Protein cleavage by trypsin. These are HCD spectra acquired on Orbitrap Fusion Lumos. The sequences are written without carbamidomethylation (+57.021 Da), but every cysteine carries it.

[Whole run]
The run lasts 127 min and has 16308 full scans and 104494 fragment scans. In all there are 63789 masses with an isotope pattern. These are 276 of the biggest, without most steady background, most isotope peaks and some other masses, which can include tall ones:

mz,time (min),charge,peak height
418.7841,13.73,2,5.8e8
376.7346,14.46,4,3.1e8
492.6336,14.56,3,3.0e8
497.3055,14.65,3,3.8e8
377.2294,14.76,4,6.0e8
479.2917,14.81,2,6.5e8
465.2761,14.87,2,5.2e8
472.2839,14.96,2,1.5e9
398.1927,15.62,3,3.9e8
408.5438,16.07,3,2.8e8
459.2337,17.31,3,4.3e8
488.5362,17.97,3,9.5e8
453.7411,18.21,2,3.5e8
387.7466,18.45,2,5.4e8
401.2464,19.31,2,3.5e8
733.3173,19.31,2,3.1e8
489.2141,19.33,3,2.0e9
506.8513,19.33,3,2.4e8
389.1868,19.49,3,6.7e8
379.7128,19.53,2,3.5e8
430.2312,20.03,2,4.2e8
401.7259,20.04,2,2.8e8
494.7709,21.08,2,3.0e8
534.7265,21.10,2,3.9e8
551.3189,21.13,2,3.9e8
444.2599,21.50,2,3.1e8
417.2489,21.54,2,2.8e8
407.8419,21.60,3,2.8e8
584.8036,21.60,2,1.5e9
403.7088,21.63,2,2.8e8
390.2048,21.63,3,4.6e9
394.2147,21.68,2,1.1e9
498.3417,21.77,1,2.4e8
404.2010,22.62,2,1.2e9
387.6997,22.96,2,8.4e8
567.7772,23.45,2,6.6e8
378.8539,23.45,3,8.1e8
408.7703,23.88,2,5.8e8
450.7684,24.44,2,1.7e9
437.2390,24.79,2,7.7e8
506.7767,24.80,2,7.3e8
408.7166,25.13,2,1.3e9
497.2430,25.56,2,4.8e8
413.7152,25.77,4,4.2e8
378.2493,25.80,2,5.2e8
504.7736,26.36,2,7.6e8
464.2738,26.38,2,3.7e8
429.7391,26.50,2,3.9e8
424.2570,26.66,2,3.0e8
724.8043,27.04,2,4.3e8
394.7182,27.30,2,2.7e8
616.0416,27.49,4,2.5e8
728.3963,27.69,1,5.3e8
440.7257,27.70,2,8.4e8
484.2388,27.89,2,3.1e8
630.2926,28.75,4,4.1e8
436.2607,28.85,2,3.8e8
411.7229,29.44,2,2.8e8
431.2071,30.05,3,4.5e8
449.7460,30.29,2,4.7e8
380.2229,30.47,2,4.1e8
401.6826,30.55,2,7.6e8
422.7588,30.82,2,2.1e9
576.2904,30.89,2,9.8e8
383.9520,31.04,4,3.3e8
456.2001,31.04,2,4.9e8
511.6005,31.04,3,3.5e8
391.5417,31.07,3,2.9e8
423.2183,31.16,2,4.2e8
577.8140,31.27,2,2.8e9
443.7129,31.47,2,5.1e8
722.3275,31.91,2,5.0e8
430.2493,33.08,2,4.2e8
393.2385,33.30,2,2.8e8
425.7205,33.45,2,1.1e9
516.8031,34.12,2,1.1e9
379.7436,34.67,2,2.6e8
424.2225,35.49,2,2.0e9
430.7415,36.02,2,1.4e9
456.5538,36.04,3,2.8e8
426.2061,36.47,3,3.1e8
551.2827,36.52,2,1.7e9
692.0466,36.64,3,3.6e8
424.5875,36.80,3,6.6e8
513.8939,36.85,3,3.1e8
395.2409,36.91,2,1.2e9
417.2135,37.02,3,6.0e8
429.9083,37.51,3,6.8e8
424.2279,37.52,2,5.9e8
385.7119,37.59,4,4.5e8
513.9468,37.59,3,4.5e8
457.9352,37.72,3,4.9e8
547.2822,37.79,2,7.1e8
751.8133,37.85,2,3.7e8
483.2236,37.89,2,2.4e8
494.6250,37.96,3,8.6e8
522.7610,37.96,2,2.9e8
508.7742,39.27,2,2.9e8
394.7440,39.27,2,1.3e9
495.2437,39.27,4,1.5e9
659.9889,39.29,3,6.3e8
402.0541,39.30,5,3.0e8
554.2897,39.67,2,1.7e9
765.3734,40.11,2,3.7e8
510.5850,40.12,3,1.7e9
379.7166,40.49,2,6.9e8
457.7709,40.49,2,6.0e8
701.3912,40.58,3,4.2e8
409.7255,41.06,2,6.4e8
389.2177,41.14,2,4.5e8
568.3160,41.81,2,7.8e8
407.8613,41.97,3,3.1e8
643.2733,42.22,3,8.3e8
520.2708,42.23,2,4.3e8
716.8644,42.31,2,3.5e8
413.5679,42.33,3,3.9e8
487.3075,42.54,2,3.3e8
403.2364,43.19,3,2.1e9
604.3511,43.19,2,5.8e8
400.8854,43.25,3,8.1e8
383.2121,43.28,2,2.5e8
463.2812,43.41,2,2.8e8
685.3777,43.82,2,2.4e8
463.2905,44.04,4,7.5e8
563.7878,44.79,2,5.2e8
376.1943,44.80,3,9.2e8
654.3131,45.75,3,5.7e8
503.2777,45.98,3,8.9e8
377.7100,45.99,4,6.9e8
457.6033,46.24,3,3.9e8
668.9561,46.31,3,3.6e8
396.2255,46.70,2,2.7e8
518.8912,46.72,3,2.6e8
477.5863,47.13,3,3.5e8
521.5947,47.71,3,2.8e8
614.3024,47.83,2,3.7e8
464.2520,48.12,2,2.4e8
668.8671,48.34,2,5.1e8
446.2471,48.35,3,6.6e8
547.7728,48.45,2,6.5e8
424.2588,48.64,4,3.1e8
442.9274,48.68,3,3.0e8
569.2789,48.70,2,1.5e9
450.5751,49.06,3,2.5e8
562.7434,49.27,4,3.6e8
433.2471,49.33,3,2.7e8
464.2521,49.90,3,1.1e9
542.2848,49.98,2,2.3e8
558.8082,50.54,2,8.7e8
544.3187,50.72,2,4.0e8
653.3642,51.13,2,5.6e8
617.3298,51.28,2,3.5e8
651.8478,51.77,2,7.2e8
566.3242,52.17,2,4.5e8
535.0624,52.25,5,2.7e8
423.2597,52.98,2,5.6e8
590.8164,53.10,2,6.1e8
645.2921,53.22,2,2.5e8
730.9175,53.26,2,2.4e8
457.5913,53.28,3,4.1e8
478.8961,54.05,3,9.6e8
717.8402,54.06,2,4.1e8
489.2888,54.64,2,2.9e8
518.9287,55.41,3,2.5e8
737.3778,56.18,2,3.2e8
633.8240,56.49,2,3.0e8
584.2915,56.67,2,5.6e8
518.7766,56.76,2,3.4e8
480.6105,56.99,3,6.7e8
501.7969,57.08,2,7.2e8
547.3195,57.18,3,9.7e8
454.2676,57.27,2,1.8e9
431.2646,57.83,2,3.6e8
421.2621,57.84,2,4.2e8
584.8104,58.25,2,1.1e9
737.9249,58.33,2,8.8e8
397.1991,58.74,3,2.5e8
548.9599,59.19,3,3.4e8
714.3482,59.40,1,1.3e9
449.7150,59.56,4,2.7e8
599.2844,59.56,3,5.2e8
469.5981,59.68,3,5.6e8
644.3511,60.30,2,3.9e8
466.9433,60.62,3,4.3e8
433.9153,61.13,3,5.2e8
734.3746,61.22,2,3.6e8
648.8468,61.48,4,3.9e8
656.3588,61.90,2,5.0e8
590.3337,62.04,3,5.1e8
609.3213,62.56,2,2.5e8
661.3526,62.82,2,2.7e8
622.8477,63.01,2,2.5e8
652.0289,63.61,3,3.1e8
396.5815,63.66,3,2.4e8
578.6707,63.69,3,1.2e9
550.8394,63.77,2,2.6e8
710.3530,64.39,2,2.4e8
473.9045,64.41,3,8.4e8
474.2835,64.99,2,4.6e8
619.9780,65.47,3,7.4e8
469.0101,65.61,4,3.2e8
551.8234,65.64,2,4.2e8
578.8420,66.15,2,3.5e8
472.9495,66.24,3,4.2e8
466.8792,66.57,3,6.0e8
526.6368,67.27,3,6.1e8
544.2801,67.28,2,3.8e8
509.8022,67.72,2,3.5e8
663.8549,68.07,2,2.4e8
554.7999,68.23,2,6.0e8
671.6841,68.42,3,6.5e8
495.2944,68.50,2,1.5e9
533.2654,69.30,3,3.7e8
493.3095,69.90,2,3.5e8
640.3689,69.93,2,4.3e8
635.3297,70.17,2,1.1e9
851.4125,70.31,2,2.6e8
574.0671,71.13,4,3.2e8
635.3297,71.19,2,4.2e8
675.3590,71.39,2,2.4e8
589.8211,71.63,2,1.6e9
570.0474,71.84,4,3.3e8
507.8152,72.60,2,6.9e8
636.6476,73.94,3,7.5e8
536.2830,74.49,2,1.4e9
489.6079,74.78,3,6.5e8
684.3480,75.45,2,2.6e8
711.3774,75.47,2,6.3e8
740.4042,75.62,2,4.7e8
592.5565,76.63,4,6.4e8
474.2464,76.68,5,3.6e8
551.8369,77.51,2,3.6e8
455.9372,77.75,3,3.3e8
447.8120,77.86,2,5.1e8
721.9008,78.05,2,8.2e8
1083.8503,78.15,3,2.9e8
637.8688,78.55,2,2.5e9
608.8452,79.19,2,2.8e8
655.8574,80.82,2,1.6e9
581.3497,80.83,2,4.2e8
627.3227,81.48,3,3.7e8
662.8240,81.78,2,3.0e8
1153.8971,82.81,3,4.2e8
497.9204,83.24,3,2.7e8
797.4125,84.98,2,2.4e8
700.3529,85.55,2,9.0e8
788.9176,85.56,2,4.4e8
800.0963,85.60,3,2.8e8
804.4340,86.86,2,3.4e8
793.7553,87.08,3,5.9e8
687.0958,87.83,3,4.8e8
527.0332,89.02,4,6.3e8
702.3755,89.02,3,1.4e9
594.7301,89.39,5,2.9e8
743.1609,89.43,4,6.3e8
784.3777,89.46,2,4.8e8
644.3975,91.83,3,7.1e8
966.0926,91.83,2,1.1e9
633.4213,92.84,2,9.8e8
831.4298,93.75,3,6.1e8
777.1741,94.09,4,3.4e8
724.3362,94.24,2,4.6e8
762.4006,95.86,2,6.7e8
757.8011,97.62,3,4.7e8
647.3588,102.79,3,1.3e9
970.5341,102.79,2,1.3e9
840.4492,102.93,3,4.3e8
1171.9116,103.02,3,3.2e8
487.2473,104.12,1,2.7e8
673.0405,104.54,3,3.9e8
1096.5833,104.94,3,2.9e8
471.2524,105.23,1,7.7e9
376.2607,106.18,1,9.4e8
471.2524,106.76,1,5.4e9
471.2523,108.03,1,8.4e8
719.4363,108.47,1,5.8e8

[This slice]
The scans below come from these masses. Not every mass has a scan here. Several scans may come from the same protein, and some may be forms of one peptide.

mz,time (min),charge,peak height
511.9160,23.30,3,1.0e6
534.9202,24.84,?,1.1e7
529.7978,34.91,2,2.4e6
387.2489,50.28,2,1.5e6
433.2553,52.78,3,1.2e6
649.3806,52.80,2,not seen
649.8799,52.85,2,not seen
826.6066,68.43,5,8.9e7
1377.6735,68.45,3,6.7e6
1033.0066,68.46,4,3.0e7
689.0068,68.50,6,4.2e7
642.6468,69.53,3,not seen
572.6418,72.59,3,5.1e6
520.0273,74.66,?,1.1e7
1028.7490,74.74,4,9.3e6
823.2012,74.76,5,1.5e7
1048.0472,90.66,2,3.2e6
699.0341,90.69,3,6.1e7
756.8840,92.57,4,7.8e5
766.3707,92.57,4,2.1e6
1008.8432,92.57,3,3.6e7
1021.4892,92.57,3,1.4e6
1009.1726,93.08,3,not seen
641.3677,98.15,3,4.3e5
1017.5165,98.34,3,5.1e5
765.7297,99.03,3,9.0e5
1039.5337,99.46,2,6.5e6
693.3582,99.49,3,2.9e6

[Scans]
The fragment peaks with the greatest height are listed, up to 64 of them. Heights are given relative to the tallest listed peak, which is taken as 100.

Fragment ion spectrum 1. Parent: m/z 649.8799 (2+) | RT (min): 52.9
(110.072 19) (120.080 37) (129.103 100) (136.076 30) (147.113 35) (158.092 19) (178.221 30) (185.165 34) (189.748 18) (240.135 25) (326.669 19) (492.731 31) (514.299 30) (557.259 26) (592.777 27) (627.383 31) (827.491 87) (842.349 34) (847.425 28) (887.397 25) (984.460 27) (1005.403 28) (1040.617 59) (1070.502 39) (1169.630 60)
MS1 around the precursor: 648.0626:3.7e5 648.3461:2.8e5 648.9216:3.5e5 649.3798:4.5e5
Proposed peptides: {"KENVTVLPLER selected as M+1": "99%"}
Peak identities:
158.092	y1-NH3+
240.135	b2-H2O+
514.299	y4+
627.383	y5+
827.491	y7+
1040.617	y9+
1169.630	y10+

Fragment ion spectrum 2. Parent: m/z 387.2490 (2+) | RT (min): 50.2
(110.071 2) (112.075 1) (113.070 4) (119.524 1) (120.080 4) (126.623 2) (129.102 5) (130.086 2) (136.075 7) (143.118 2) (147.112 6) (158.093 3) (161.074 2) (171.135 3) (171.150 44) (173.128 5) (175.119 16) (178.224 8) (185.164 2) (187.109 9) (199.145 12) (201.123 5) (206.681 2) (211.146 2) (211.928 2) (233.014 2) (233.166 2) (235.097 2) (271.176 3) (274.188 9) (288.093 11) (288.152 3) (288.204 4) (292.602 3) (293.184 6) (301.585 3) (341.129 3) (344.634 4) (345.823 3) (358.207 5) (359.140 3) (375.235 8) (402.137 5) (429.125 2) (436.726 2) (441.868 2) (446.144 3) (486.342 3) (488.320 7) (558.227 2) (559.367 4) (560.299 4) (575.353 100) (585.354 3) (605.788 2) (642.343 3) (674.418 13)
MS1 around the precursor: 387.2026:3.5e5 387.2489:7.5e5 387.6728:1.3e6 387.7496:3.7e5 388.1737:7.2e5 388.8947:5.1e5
Proposed peptides: {"VVSISLR": "99%"}
Peak identities:
158.093	y1-NH3+
171.150	a2+
173.128	internal SI-CO
175.119	y1+
187.109	internal VS
199.145	b2+
201.123	internal SI
271.176	y2-NH3+
288.204	y2+
358.207	y3-NH3+
375.235	y3+
488.320	y4+
575.353	y5+
674.418	y6+

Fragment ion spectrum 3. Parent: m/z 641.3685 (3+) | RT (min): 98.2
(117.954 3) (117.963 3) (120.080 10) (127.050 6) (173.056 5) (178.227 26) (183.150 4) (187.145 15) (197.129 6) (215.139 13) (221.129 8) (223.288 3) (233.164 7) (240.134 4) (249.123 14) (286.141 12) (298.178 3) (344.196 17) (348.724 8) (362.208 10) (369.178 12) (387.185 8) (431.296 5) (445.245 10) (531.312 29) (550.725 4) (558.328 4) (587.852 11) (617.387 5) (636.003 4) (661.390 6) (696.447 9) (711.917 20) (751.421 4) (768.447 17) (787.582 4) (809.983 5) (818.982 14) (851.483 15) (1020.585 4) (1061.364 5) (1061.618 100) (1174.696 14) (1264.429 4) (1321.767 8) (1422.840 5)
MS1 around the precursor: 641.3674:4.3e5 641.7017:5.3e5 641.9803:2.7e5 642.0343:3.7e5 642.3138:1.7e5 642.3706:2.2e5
Proposed peptides: {"GDLTLTFLPLSFWGVKK": "99%"}
Peak identities:
120.080	imm(F)
173.056	b2+
187.145	internal LT-CO
197.129	internal LT-H2O
215.139	internal LT
221.129	internal TF-CO
249.123	internal TF
286.141	b3+
298.178	internal PLS
344.196	internal LTF-H2O
362.208	internal LTF
369.178	b4-H2O+
387.185	b4+
431.296	y4+
445.245	internal PLSF
531.312	y9++
587.852	y10++
617.387	y5+
661.390	y11++
711.917	y12++
768.447	y13++
809.983	y14-H2O++
818.982	y14++
851.483	y7+
1061.618	y9+
1174.696	y10+
1321.767	y11+
1422.840	y12+

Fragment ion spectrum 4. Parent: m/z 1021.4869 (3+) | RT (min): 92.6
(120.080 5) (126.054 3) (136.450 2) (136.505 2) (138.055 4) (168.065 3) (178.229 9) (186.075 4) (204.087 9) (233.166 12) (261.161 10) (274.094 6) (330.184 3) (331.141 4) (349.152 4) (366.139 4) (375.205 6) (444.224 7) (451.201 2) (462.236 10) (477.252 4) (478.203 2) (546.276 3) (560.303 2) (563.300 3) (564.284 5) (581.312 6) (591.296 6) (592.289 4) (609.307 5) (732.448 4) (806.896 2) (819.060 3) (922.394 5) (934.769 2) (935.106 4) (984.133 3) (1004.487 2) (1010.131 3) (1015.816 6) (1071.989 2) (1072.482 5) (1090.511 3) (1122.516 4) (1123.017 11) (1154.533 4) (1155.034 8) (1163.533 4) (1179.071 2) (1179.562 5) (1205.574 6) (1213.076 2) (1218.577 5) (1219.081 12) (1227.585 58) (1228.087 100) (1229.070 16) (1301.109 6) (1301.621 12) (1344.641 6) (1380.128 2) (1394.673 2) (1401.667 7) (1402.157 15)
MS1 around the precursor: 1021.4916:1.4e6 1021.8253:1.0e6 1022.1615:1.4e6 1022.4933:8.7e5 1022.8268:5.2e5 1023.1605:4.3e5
Proposed peptides: {"LFNSFPITVTVPQEVSSPNFMENVAEK + a calcium ion in place of two protons (+37.947 Da) (site open)": "40%"}
Peak identities:
120.080	imm(F)
233.166	a2+
261.161	b2+
331.141	internal FNS-H2O
349.152	internal FNS
375.205	b3+
444.224	b4-H2O+
462.236	b4+
560.303	y5+
581.312	a5+
591.296	b5-H2O+
609.307	b5+
922.394	y16++
934.769	y25+++
935.106	y25+++ M+1
1015.816	prec-NH3+++
1071.989	y19++
1072.482	y19++ M+1
1122.516	y20++
1123.017	y20++ M+1
1179.071	y21++
1218.577	y22-H2O++
1219.081	y22-NH3++
1227.585	y22++
1228.087	y22++ M+1
1301.109	y23++
1301.621	y23++ M+1
1344.641	y24++
1401.667	y25++
1402.157	y25++ M+1

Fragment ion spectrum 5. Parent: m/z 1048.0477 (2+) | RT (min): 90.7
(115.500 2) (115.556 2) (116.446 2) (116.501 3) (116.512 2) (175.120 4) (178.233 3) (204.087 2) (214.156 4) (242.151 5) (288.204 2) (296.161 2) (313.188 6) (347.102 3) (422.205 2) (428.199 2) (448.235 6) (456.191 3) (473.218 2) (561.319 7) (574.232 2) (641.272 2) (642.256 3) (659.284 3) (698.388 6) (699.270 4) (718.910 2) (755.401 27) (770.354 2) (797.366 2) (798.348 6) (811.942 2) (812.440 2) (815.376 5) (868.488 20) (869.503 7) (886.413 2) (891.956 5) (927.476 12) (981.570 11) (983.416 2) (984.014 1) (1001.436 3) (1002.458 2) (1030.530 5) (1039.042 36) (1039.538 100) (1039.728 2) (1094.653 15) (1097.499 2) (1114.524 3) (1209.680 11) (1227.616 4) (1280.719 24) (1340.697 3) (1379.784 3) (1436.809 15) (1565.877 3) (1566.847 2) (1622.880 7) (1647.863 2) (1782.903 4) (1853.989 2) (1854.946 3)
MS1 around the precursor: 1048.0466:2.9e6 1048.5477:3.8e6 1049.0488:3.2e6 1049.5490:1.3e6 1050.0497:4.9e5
Proposed peptides: {"QLACGEGVADLIIGHLCIR": "99%"}
Peak identities:
175.120	y1+
214.156	a2+
242.151	b2+
288.204	y2+
296.161	b3-NH3+
313.188	b3+
347.102	internal CGE
448.235	y3+
456.191	b4-NH3+
473.218	b4+
561.319	y4+
641.272	b6-H2O+
642.256	b6-NH3+
659.284	b6+
718.910	y13++
755.401	y6+
797.366	b8-H2O+
798.348	b8-NH3+
811.942	y15++
812.440	y15++ M+1
815.376	b8+
868.488	y7+
886.413	b9+
891.956	y16++
927.476	y17++
981.570	y8+
984.014	y18++
1001.436	b10+
1039.042	prec-H2O++
1039.538	prec-NH3++
1094.653	y9+
1097.499	b11-NH3+
1114.524	b11+
1209.680	y10+
1227.616	b12+
1280.719	y11+
1340.697	b13+
1379.784	y12+
1436.809	y13+
1622.880	y15+
1647.863	b16+
1782.903	y16+

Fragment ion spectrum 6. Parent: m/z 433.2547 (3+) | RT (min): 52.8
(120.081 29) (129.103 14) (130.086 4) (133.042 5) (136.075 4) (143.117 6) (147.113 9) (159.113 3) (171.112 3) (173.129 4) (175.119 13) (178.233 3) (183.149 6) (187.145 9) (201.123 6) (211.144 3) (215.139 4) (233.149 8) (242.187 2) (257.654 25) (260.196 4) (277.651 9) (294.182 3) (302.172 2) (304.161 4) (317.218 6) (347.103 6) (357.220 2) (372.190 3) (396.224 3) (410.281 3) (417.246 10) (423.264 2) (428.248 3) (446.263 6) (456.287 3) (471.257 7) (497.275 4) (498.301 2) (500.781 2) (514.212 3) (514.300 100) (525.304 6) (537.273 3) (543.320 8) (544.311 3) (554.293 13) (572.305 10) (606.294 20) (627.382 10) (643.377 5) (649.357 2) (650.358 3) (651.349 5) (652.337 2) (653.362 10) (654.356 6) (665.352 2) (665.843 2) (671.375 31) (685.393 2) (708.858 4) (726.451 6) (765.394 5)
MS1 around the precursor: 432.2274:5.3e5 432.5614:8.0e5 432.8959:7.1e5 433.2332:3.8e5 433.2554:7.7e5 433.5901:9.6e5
Proposed peptides: {"KENVTVLPLER": "99%"}
Peak identities:
173.129	internal VT-CO
175.119	y1+
183.149	internal LP-CO
201.123	internal VT
211.144	internal LP
257.654	y4++
277.651	b5-H2O++
304.161	y2+
372.190	b3+
417.246	y3+
471.257	b4+
497.275	y4-NH3+
514.300	y4+
544.311	a5+
554.293	b5-H2O+
572.305	b5+
627.382	y5+
643.377	a6+
653.362	b6-H2O+
671.375	b6+
726.451	y6+

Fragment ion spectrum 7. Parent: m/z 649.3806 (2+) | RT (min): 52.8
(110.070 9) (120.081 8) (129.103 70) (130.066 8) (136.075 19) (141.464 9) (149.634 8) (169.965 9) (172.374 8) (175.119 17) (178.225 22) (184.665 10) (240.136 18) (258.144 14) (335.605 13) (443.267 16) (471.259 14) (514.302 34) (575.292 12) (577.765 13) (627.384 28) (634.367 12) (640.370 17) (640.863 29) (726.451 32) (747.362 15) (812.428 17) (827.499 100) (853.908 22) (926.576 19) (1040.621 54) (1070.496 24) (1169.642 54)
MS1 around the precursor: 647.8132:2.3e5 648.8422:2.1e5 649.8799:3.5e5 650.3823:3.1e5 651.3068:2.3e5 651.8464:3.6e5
Same neutral mass as scan 6, at another charge and at about the same time. Recurring here: scan 6's b4+, y1+, y4+, y5+ and y6+.
Proposed peptides: {"KENVTVLPLER": "99%"}
Peak identities:
175.119	y1+
240.136	b2-H2O+
258.144	b2+
471.259	b4+
514.302	y4+
627.384	y5+
640.370	prec-H2O++
640.863	prec-NH3++
726.451	y6+
827.499	y7+
926.576	y8+
1040.621	y9+
1169.642	y10+

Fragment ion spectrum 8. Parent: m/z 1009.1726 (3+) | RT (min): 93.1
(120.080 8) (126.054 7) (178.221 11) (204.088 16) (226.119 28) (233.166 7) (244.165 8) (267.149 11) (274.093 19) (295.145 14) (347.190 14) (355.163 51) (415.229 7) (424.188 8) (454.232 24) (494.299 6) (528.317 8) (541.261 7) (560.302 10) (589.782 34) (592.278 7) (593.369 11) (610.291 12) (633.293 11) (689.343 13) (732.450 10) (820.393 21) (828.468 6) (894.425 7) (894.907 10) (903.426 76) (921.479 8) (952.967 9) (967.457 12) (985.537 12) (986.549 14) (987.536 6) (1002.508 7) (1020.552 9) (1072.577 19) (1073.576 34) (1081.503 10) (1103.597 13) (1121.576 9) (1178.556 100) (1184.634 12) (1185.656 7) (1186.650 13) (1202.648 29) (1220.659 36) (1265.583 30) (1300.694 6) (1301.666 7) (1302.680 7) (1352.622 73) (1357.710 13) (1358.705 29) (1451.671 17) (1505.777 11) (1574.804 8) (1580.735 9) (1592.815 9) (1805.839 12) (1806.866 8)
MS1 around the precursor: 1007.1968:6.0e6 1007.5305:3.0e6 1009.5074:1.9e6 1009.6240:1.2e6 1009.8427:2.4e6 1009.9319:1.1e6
Proposed peptides: {"LFN(deam)SFPITVTVPQEVSSPNFMENVAEK": "90%"}
Peak identities:
120.080	imm(F)
226.119	internal PQ
233.166	a2+
347.190	y3+
355.163	internal PQE
454.232	internal VPQE
541.261	y9++
560.302	y5+
589.782	y10++
592.278	b5-H2O+
610.291	b5+
633.293	y11++
689.343	y6+
820.393	y7+
894.425	y16-H2O++
894.907	y16-NH3++
903.426	y16++
921.479	b8+
952.967	y17++
967.457	y8+
1020.552	b9+
1081.503	y9+
1103.597	b10-H2O+
1121.576	b10+
1178.556	y10+
1202.648	b11-H2O+
1220.659	b11+
1265.583	y11+
1300.694	b12-NH3+
1352.622	y12+
1451.671	y13+
1574.804	b14+
1580.735	y14+
1805.839	y16+

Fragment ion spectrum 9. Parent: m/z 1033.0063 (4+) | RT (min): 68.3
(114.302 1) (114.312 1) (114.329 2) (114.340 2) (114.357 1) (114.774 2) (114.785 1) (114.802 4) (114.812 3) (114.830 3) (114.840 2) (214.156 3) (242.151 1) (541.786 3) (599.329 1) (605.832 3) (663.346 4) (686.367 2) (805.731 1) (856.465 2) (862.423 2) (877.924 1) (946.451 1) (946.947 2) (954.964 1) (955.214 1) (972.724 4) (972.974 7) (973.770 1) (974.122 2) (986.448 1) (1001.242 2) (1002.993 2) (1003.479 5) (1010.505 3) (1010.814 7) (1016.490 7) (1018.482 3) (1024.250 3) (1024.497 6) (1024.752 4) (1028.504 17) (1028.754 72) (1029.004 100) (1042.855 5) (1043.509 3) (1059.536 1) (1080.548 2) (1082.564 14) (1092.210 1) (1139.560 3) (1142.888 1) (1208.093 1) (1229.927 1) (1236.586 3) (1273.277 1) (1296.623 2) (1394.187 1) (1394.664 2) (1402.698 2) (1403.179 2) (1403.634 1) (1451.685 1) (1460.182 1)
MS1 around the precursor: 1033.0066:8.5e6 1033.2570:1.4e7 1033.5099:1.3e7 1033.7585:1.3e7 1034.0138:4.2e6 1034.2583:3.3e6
Proposed peptides: {"QIAECCKLPTTLELGHCIIHAENDDKPEGLSPNVNR": "99%"}
Peak identities:
214.156	a2+
242.151	b2+
541.786	y10++
599.329	y5+
605.832	y11++
663.346	y12++
686.367	y6+
805.731	y21+++
856.465	y8+
862.423	y23+++
877.924	y16++
946.451	y17++
946.947	y17++ M+1
954.964	y33++++
955.214	y33++++ M+1
972.724	y34++++
972.974	y34++++ M+1
986.448	b8-NH3+
1002.993	y18++
1003.479	b8+
1010.505	y27+++
1016.490	b26+++
1028.504	prec-H2O++++
1028.754	prec-NH3++++
1029.004	prec-NH3++++ M+1
1042.855	y28+++
1059.536	y19++
1080.548	y29+++
1082.564	y10+
1139.560	y20++
1208.093	y21++
1229.927	y32+++
1236.586	y22++
1296.623	y34+++
1451.685	b25-NH3++
1460.182	b25++

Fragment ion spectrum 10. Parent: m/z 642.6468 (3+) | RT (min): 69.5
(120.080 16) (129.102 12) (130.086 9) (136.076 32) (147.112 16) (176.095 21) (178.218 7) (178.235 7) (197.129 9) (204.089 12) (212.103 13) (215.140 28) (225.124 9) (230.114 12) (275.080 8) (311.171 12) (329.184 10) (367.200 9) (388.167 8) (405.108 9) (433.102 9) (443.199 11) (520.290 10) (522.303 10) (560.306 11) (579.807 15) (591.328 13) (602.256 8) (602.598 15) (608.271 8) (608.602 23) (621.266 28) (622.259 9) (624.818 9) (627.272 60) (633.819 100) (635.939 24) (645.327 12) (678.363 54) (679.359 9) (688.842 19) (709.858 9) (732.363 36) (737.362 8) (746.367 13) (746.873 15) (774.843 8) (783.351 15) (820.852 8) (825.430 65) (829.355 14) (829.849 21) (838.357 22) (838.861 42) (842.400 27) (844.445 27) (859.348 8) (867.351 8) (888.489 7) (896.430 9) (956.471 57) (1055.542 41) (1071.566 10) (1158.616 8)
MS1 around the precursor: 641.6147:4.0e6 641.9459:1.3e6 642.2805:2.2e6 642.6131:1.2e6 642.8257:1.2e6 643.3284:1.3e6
Proposed peptides: {"ELGYSSMSNIGQHFISR": "99%"}
Peak identities:
120.080	imm(F)
136.076	imm(Y)
215.140	a2+
225.124	b2-H2O+
522.303	y4+
579.807	y10++
645.327	y11++
688.842	y12++
732.363	y13++
842.400	y15++
844.445	y7+
1071.566	y9+
1158.616	y10+

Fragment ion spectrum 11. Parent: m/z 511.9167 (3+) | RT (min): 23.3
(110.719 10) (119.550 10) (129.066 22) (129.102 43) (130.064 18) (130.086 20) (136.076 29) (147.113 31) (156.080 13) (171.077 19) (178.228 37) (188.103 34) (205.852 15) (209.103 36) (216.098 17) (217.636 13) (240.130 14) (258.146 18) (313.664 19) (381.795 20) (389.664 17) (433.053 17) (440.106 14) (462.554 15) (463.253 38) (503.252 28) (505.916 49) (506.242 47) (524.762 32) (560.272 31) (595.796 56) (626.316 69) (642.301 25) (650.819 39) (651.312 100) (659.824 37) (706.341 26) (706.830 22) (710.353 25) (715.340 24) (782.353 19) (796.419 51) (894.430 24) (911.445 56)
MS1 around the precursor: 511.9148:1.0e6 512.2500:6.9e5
Proposed peptides: {"NTQAAHDGIYSTQK": "99%"}
Peak identities:
129.102	y1-H2O+
130.086	y1-NH3+
136.076	imm(Y)
147.113	y1+
188.103	a2+
209.103	internal AH
216.098	b2+
258.146	y2-NH3+
313.664	y5++
389.664	b8-NH3++
463.253	y4+
505.916	prec-H2O+++
506.242	prec-NH3+++
524.762	y9++
560.272	y10++
595.796	y11++
626.316	y5+
650.819	y12-H2O++
651.312	y12-NH3++
659.824	y12++
710.353	y13++
796.419	y7+
894.430	y8-NH3+
911.445	y8+

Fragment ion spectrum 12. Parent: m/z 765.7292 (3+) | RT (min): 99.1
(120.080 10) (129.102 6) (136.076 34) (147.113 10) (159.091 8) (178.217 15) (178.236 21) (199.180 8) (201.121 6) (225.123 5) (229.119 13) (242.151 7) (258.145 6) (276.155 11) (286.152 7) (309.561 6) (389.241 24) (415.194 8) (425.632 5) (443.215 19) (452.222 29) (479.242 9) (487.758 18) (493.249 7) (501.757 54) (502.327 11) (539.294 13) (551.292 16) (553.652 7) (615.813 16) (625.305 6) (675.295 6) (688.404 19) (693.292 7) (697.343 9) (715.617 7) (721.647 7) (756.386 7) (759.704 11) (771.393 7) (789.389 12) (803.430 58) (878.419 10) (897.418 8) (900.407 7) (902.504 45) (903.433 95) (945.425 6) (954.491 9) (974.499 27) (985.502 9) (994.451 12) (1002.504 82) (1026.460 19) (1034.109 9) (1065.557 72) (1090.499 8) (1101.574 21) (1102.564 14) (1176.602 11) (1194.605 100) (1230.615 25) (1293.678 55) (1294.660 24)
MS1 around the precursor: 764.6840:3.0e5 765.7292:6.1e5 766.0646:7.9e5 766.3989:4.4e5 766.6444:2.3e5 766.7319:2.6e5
Proposed peptides: {"ERPGVYSNVVEYVDWILEK": "99%"}
Peak identities:
129.102	y1-H2O+
136.076	imm(Y)
147.113	y1+
159.091	imm(W)
229.119	internal VE
258.145	y2-H2O+
276.155	y2+
286.152	b2+
389.241	y3+
443.215	b8-H2O++
452.222	b8++
493.249	b9-NH3++
501.757	b9++
502.327	y4+
539.294	b5+
551.292	b10++
615.813	b11++
688.404	y5+
697.343	b12++
789.389	b7+
803.430	y6+
902.504	y7+
903.433	b8+
1002.504	b9+
1065.557	y8+
1101.574	b10+
1176.602	y9-H2O+
1194.605	y9+
1230.615	b11+
1293.678	y10+

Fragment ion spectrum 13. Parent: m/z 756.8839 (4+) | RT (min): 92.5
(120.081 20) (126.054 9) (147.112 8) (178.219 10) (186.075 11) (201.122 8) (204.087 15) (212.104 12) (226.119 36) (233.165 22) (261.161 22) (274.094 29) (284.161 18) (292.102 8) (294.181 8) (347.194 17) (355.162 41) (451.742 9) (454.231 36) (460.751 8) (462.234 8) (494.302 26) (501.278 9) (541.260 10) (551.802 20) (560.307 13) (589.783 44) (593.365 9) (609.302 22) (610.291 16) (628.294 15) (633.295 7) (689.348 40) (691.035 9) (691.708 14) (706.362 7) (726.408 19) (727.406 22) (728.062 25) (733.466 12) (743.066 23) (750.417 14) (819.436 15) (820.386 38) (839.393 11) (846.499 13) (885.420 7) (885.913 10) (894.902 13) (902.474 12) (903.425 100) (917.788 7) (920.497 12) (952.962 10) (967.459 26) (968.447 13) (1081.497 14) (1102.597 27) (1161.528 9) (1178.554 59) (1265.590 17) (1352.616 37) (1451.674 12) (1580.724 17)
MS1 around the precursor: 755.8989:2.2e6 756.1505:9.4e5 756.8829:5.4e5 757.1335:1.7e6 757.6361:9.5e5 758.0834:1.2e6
Relative to scan 8, this peptide measures about 0.99 Da lighter. The peaks in common include scan 8's y10++, y11+, y11++, y12+, y13+, y14+, y16++ and y17++. Moved by the same mass: that scan's b5+ to 609.302, b8+ to 920.497.
Proposed peptides: {"LFNSFPITVTVPQEVSSPNFMENVAEK": "99%"}
Peak identities:
120.081	imm(F)
147.112	y1+
201.122	internal TV
212.104	internal PN
226.119	internal PQ
233.165	a2+
261.161	b2+
347.194	y3+
355.162	internal PQE
454.231	internal VPQE
462.234	b4+
541.260	y9++
560.307	y5+
589.783	y10++
609.302	b5+
628.294	internal PQEVSS
633.295	y11++
689.348	y6+
706.362	b6+
819.436	b7+
820.386	y7+
894.902	y16-NH3++
902.474	b8-H2O+
903.425	y16++
920.497	b8+
952.962	y17++
967.459	y8+
1081.497	y9+
1102.597	b10-H2O+
1161.528	y10-NH3+
1178.554	y10+
1265.590	y11+
1352.616	y12+
1451.674	y13+
1580.724	y14+

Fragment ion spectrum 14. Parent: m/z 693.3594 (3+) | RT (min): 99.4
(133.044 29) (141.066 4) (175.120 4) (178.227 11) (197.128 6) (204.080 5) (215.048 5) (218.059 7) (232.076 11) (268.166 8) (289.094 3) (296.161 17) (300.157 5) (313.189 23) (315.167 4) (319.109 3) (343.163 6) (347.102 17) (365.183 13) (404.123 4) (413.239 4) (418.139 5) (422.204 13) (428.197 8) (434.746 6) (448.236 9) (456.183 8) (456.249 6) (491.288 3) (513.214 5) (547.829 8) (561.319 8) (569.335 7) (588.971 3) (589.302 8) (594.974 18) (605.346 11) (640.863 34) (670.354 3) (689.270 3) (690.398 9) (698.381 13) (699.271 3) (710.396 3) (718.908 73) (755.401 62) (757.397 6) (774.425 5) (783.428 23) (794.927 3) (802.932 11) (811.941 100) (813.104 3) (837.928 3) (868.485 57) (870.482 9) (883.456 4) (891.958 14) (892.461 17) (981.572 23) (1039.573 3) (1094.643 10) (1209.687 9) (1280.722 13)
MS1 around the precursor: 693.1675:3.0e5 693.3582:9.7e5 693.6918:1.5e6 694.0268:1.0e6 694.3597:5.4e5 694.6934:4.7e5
Relative to scan 5, the neutral mass is about 17.02 Da lighter. The peaks in common include scan 5's y7+, y8+, y9+, y10+, y11+, y13++, y15++ and y16++. Shifted by that mass: scan 5's b3+ to 296.161.
Proposed peptides: {"(pyro)-QLACGEGVADLIIGHLCIR": "99%"}
Peak identities:
133.044	imm(C(cam))
175.120	y1+
197.128	a2+
204.080	internal AC-CO
218.059	internal CG
232.076	internal AC
268.166	a3+
296.161	b3+
300.157	internal ADL
343.163	internal GEGV
347.102	internal CGE
404.123	internal CGEG
413.239	internal ADLI
418.139	internal ACGE
434.746	y7++
448.236	y3+
491.288	y8++
513.214	b5+
547.829	y9++
561.319	y4+
594.974	y16+++
605.346	y10++
640.863	y11++
690.398	y12++
698.381	y5+
699.271	b7+
710.396	y13-NH3++
718.908	y13++
755.401	y6+
774.425	y14-H2O++
783.428	y14++
802.932	y15-H2O++
811.941	y15++
868.485	y7+
891.958	y16++
892.461	y16++ M+1
981.572	y8+
1094.643	y9+
1209.687	y10+
1280.722	y11+

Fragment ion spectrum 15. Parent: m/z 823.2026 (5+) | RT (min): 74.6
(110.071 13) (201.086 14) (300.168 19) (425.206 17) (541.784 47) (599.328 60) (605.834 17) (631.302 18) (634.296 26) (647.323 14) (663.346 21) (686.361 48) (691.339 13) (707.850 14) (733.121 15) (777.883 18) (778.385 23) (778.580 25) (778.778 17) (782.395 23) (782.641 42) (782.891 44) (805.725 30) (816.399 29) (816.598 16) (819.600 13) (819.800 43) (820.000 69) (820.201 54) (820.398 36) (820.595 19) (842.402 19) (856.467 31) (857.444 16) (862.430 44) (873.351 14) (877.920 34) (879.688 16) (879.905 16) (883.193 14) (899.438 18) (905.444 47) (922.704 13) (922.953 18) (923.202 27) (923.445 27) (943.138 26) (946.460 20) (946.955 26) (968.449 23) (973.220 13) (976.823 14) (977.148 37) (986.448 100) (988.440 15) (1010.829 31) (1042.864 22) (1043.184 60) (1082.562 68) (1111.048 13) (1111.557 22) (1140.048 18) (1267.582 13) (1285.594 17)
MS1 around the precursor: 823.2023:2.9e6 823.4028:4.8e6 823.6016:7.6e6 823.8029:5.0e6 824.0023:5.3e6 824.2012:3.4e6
Relative to scan 9, this peptide measures about 17.02 Da lighter. Recurring here: that scan's y10++, y11++, y12++, y16++, y17++, y21+++, y23+++ and y28+++. Shifted by that mass, divided by the ion's charge: scan 9's b8+ to 986.448, b26+++ to 1010.829.
Proposed peptides: {"(pyro)-QIAECCKLPTTLELGHCIIHAENDDKPEGLSPNVNR": "99%"}
Peak identities:
110.071	imm(H)
201.086	internal AE
300.168	y5++
425.206	b4+
541.784	y10++
599.328	y5+
605.834	y11++
631.302	y17+++
634.296	b11-H2O++
663.346	y12++
686.361	y6+
691.339	b12-NH3++
777.883	y14++
778.385	y34^5
778.580	y34^5 M+1
778.778	y34^5 M+2
805.725	y21+++
819.600	prec-H2O^5
819.800	prec-NH3^5
820.000	prec-NH3^5 M+1
820.201	prec-NH3^5 M+2
820.398	prec-NH3^5 M+3
842.402	y15++
856.467	y8+
862.430	y23+++
873.351	b7+
877.920	y16++
905.444	y24+++
943.138	y25+++
946.460	y17++
946.955	y17++ M+1
968.449	b8-H2O+
976.823	y26+++
986.448	b8+
1010.829	b26+++
1042.864	y28+++
1082.562	y10+
1111.048	b19++
1111.557	b19++ M+1
1267.582	b11-H2O+
1285.594	b11+

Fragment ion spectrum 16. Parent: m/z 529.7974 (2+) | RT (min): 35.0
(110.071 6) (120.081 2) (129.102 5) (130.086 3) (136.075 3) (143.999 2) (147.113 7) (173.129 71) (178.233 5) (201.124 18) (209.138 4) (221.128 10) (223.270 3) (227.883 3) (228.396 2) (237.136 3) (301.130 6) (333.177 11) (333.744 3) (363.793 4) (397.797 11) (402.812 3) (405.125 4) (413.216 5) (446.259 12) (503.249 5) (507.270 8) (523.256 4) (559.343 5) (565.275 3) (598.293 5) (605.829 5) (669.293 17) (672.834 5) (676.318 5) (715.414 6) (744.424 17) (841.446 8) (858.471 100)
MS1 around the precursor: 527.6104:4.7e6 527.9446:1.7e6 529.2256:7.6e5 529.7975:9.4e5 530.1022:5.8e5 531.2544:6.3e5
Proposed peptides: {"TVNGQIIGEK": "99%"}
Peak identities:
129.102	y1-H2O+
130.086	y1-NH3+
147.113	y1+
173.129	a2+
201.124	b2+
333.177	y3+
413.216	internal NGQI
446.259	y4+
559.343	y5+
744.424	y7+
841.446	y8-NH3+
858.471	y8+

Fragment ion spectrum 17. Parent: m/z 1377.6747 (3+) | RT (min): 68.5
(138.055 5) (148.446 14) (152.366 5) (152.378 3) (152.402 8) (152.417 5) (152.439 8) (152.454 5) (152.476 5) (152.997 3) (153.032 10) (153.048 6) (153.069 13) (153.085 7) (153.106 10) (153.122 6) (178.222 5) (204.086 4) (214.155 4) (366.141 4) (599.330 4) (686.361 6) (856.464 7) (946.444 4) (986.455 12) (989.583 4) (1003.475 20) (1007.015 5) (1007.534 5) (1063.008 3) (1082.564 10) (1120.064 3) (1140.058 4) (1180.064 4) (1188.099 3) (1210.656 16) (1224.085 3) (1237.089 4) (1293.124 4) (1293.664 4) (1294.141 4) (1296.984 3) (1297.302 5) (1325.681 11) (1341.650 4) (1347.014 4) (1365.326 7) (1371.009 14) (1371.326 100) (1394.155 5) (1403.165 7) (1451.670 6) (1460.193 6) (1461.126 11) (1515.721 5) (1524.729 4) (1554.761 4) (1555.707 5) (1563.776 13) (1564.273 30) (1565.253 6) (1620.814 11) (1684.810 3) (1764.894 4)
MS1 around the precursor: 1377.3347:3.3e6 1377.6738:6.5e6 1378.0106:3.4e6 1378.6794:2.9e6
Proposed peptides: {"QIAECCKLPTTLELGHCIIHAENDDKPEGLSPNVNR selected as M+2": "70%", "QIAECCKLPTTLELGHCIIHAEN(deam)DDKPEGLSPNVNR selected as M+1": "20%"}
Either deamidation, or the instrument picked a heavier isotope.
Peak identities (best match):
214.155	a2+
599.330	y5+
686.361	y6+
856.464	y8+
946.444	y17++
986.455	b8-NH3+
1003.475	b8+
1063.008	b18++
1082.564	y10+
1188.099	b20++
1210.656	y11+
1293.124	y23++
1325.681	y12+
1371.009	prec-H2O+++
1371.326	prec-NH3+++
1394.155	b24-NH3++
1451.670	b25-NH3++
1460.193	b25++
1515.721	b26-NH3++
1554.761	y14+
1563.776	y28++
1564.273	y28++ M+1

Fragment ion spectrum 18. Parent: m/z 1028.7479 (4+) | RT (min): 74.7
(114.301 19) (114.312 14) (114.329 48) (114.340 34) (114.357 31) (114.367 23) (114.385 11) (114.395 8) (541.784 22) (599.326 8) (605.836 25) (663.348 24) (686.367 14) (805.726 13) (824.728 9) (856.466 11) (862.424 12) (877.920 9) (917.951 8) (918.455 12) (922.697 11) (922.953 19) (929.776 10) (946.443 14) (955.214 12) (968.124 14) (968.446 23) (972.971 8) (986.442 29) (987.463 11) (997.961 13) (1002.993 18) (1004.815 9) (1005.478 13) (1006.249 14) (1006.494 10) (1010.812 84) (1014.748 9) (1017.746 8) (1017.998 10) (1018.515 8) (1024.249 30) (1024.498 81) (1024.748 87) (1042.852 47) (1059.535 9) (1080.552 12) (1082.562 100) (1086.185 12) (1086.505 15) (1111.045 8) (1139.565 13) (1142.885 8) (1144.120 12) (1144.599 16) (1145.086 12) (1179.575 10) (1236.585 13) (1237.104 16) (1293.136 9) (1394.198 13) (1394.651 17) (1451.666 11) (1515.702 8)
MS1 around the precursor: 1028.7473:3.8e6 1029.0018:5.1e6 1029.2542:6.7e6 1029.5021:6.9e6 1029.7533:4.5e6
The same neutral mass as scan 15, at another charge and at about the same time. Recurring here: that scan's y10++, y11++, y12++, y16++, y17++, y21+++, y23+++ and y28+++.
Proposed peptides: {"(pyro)-QIAECCKLPTTLELGHCIIHAENDDKPEGLSPNVNR": "90%"}
Peak identities:
541.784	y10++
599.326	y5+
605.836	y11++
663.348	y12++
686.367	y6+
805.726	y21+++
824.728	y22+++
856.466	y8+
862.424	y23+++
877.920	y16++
917.951	b16++
918.455	b16++ M+1
929.776	b24+++
946.443	y17++
968.124	b25+++
968.446	b8-H2O+
986.442	b8+
997.961	b17++
1002.993	y18++
1010.812	b26+++
1024.249	prec-H2O++++
1024.498	prec-NH3++++
1024.748	prec-NH3++++ M+1
1042.852	y28+++
1059.535	y19++
1080.552	y29+++
1082.562	y10+
1086.185	b28+++
1111.045	b19++
1139.565	y20++
1142.885	b30+++
1179.575	b20++
1236.585	y22++
1293.136	y23++
1451.666	b25++
1515.702	b26++

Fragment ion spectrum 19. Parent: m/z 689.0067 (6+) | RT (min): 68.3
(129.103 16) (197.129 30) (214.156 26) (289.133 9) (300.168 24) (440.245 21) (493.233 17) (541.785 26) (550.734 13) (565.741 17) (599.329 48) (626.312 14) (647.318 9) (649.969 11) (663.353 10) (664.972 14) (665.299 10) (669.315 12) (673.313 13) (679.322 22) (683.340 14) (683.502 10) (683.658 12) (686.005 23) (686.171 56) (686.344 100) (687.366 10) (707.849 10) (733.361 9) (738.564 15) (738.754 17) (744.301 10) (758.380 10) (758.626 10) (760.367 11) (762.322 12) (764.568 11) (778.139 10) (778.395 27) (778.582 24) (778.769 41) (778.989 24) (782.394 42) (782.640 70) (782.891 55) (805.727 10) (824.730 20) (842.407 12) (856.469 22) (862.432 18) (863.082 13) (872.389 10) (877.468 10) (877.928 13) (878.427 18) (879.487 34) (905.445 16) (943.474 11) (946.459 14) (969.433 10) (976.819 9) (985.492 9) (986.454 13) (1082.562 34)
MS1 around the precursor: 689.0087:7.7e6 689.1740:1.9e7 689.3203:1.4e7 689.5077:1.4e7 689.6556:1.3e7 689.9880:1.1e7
Same neutral mass as scan 9, at another charge and at about the same time. Recurring here: scan 9's y8+, y10+, y10++, y12++, y16++, y17++, y21+++ and y23+++.
Proposed peptides: {"QIAECCKLPTTLELGHCIIHAENDDKPEGLSPNVNR": "90%"}
Peak identities:
214.156	a2+
300.168	y5++
493.233	b8-H2O++
541.785	y10++
599.329	y5+
663.353	y12++
686.005	prec-H2O^6
686.171	prec-NH3^6
686.344	prec-NH3^6 M+1
805.727	y21+++
824.730	y22+++
842.407	y15++
856.469	y8+
862.432	y23+++
872.389	b7-H2O+
877.928	y16++
878.427	y16++ M+1
905.445	y24+++
946.459	y17++
976.819	y26+++
986.454	b8-NH3+
1082.562	y10+

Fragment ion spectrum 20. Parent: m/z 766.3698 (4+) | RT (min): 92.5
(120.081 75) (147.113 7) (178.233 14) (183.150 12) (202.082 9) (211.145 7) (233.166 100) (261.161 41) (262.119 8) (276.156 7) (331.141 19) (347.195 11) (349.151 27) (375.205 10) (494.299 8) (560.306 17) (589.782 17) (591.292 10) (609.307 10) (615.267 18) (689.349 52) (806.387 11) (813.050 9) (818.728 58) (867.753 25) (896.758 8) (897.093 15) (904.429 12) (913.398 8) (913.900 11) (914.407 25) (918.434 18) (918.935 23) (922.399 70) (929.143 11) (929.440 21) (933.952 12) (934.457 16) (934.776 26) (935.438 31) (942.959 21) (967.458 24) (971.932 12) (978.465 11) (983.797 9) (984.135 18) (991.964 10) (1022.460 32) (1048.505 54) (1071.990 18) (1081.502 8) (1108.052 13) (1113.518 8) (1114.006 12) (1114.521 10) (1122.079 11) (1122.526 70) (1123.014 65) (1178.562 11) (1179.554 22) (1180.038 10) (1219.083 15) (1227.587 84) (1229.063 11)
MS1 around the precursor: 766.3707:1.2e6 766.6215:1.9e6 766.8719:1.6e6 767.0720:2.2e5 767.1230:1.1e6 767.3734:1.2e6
Relative to scan 13, the neutral mass is about 37.94 Da heavier. The peaks in common include scan 13's y1+, y3+, y5+, y6+, y8+, y9+, y10+ and y10++. Shifted by that mass, divided by the ion's charge: that scan's y16++ to 922.399, y17++ to 971.932.
Proposed peptides: {"LFNSFPITVTVPQEVSSPNFMENVAEK with a calcium ion in place of two protons (+37.947 Da) (unlocalised)": "90%"}
Peak identities:
120.081	imm(F)
147.113	y1+
183.150	internal PI-CO
202.082	internal NS
211.145	internal PI
233.166	a2+
261.161	b2+
262.119	internal FN
276.156	y2+
331.141	internal FNS-H2O
347.195	y3+
349.151	internal FNS
375.205	b3+
560.306	y5+
589.782	y10++
591.292	b5-H2O+
609.307	b5+
689.349	y6+
913.398	y16-H2O++
913.900	y16-H2O++ M+1
922.399	y16++
967.458	y8+
971.932	y17++
1022.460	y18++
1071.990	y19++
1081.502	y9+
1113.518	y20-H2O++
1114.006	y20-NH3++
1122.526	y20++
1178.562	y10+
1219.083	y22-NH3++
1227.587	y22++

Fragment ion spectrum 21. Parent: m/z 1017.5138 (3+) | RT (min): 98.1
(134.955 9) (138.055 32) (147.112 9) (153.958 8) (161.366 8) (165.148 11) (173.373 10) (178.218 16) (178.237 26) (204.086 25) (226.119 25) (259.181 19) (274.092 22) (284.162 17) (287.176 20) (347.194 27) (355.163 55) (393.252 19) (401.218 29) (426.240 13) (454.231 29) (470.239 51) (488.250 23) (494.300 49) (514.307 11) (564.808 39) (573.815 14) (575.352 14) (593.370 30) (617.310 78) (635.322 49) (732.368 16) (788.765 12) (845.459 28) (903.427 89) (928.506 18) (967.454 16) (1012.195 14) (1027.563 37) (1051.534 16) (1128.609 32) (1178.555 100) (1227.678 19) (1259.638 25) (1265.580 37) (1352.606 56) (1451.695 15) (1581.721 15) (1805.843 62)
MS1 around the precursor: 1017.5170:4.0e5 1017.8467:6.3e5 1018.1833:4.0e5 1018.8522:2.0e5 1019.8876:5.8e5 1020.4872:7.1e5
Against scan 13, the neutral mass is about 26.01 Da heavier. Recurring here: that scan's y1+, y3+, y8+, y10+, y11+, y12+, y13+ and y16++. Shifted by that mass: scan 13's b2+ to 287.176, b4+ to 488.250, b5+ to 635.322, b6+ to 732.368, b7+ to 845.459.
Proposed peptides: {"(+26)-LFNSFPITVTVPQEVSSPNFMENVAEK": "90%"}
Peak identities:
147.112	y1+
226.119	internal PQ
259.181	a2+
287.176	b2+
347.194	y3+
355.163	internal PQE
401.218	b3+
454.231	internal VPQE
470.239	b4-H2O+
488.250	b4+
617.310	b5-H2O+
635.322	b5+
732.368	b6+
845.459	b7+
903.427	y16++
928.506	b8-H2O+
967.454	y8+
1027.563	b9-H2O+
1128.609	b10-H2O+
1178.555	y10+
1227.678	b11-H2O+
1265.580	y11+
1352.606	y12+
1451.695	y13+
1805.843	y16+

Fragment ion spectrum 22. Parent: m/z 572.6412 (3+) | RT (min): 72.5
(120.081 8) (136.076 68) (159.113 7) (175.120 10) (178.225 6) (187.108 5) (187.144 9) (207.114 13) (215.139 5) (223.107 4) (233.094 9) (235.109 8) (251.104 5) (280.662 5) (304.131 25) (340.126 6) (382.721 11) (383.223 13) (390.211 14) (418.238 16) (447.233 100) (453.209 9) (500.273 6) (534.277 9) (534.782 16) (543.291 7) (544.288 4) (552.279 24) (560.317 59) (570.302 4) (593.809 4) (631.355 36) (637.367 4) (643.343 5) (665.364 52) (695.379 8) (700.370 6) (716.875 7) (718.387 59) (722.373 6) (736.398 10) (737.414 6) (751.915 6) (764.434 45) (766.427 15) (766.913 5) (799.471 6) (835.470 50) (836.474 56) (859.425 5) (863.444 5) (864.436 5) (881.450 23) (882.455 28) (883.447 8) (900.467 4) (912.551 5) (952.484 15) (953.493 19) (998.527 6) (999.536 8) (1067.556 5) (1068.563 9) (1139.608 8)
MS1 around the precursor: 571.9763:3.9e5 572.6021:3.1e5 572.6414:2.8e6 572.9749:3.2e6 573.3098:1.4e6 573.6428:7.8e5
Proposed peptides: {"SHDIVLVAYSALGSQR": "99%"}
Peak identities:
136.076	imm(Y)
175.120	y1+
207.114	internal AY-CO
223.107	internal YS-CO
233.094	internal YS-H2O
235.109	internal AY
251.104	internal YS
280.662	y5++
340.126	b3+
382.721	b7++
390.211	y3+
418.238	b8++
447.233	y4+
453.209	b4+
543.291	b10++
552.279	b5+
560.317	y5+
631.355	y6+
637.367	a6+
665.364	b6+
700.370	y7-H2O+
718.387	y7+
737.414	y14-H2O++
764.434	b7+
835.470	b8+
863.444	y8-H2O+
881.450	y8+
952.484	y9+
998.527	b9+
1067.556	b10-H2O+

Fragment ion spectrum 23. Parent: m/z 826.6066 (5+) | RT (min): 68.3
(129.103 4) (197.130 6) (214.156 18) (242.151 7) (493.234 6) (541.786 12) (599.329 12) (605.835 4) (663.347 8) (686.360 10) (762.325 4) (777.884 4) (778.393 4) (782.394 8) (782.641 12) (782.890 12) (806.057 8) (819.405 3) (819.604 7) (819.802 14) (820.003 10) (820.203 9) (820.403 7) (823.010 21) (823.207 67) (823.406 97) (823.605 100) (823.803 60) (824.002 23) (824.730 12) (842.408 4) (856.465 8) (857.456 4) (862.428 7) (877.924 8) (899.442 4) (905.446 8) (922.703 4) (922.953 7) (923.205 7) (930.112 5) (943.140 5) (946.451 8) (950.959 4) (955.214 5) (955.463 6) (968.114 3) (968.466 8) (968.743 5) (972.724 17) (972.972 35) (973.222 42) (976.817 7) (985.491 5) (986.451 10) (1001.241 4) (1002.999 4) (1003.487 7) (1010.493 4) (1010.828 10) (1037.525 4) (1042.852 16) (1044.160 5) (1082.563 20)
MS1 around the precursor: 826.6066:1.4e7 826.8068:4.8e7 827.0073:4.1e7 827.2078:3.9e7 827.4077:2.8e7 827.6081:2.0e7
Same neutral mass as scan 19, at another charge and at about the same time. The peaks in common include scan 19's y12++, y15++, y16++, y17++, y22+++, y23+++, y24+++ and y26+++.
Proposed peptides: {"QIAECCKLPTTLELGHCIIHAENDDKPEGLSPNVNR": "99%"}
Peak identities:
214.156	a2+
242.151	b2+
493.234	b8-H2O++
541.786	y10++
599.329	y5+
605.835	y11++
663.347	y12++
686.360	y6+
777.884	y14++
823.010	prec-H2O^5
823.207	prec-NH3^5
823.406	prec-NH3^5 M+1
823.605	prec-NH3^5 M+2
823.803	prec-NH3^5 M+3
824.730	y22+++
842.408	y15++
856.465	y8+
862.428	y23+++
877.924	y16++
905.446	y24+++
943.140	y25+++
946.451	y17++
976.817	y26+++
986.451	b8-NH3+
1002.999	y18++
1003.487	b8+
1010.493	y27+++
1010.828	y27+++ M+1
1042.852	y28+++
1082.563	y10+

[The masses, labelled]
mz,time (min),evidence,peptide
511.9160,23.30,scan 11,NTQAAHDGIYSTQK
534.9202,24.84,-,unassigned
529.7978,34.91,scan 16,TVNGQIIGEK
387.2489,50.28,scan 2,VVSISLR
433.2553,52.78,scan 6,KENVTVLPLER
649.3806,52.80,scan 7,KENVTVLPLER
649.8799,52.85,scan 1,KENVTVLPLER selected as M+1
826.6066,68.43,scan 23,QIAECCKLPTTLELGHCIIHAENDDKPEGLSPNVNR
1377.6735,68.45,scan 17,QIAECCKLPTTLELGHCIIHAENDDKPEGLSPNVNR selected as M+2 (uncertain)
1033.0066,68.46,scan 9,QIAECCKLPTTLELGHCIIHAENDDKPEGLSPNVNR
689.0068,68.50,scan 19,QIAECCKLPTTLELGHCIIHAENDDKPEGLSPNVNR
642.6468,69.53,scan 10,ELGYSSMSNIGQHFISR
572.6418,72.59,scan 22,SHDIVLVAYSALGSQR
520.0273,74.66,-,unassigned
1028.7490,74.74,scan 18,(pyro)-QIAECCKLPTTLELGHCIIHAENDDKPEGLSPNVNR
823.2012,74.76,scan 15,(pyro)-QIAECCKLPTTLELGHCIIHAENDDKPEGLSPNVNR
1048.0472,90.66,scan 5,QLACGEGVADLIIGHLCIR
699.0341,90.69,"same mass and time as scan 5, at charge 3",QLACGEGVADLIIGHLCIR
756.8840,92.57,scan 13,LFNSFPITVTVPQEVSSPNFMENVAEK
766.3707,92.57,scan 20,"LFNSFPITVTVPQEVSSPNFMENVAEK plus a calcium ion in place of two protons (+37.947 Da), site not determined"
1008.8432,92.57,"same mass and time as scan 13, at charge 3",LFNSFPITVTVPQEVSSPNFMENVAEK
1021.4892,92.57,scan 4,LFNSFPITVTVPQEVSSPNFMENVAEK with a calcium ion in place of two protons (+37.947 Da) (unlocalised) (only a guess)
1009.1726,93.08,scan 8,LFN(deam)SFPITVTVPQEVSSPNFMENVAEK
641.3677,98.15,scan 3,GDLTLTFLPLSFWGVKK
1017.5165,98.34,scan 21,(+26)-LFNSFPITVTVPQEVSSPNFMENVAEK
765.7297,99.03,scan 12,ERPGVYSNVVEYVDWILEK
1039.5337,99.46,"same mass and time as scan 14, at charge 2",(pyro)-QLACGEGVADLIIGHLCIR
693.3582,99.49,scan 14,(pyro)-QLACGEGVADLIIGHLCIR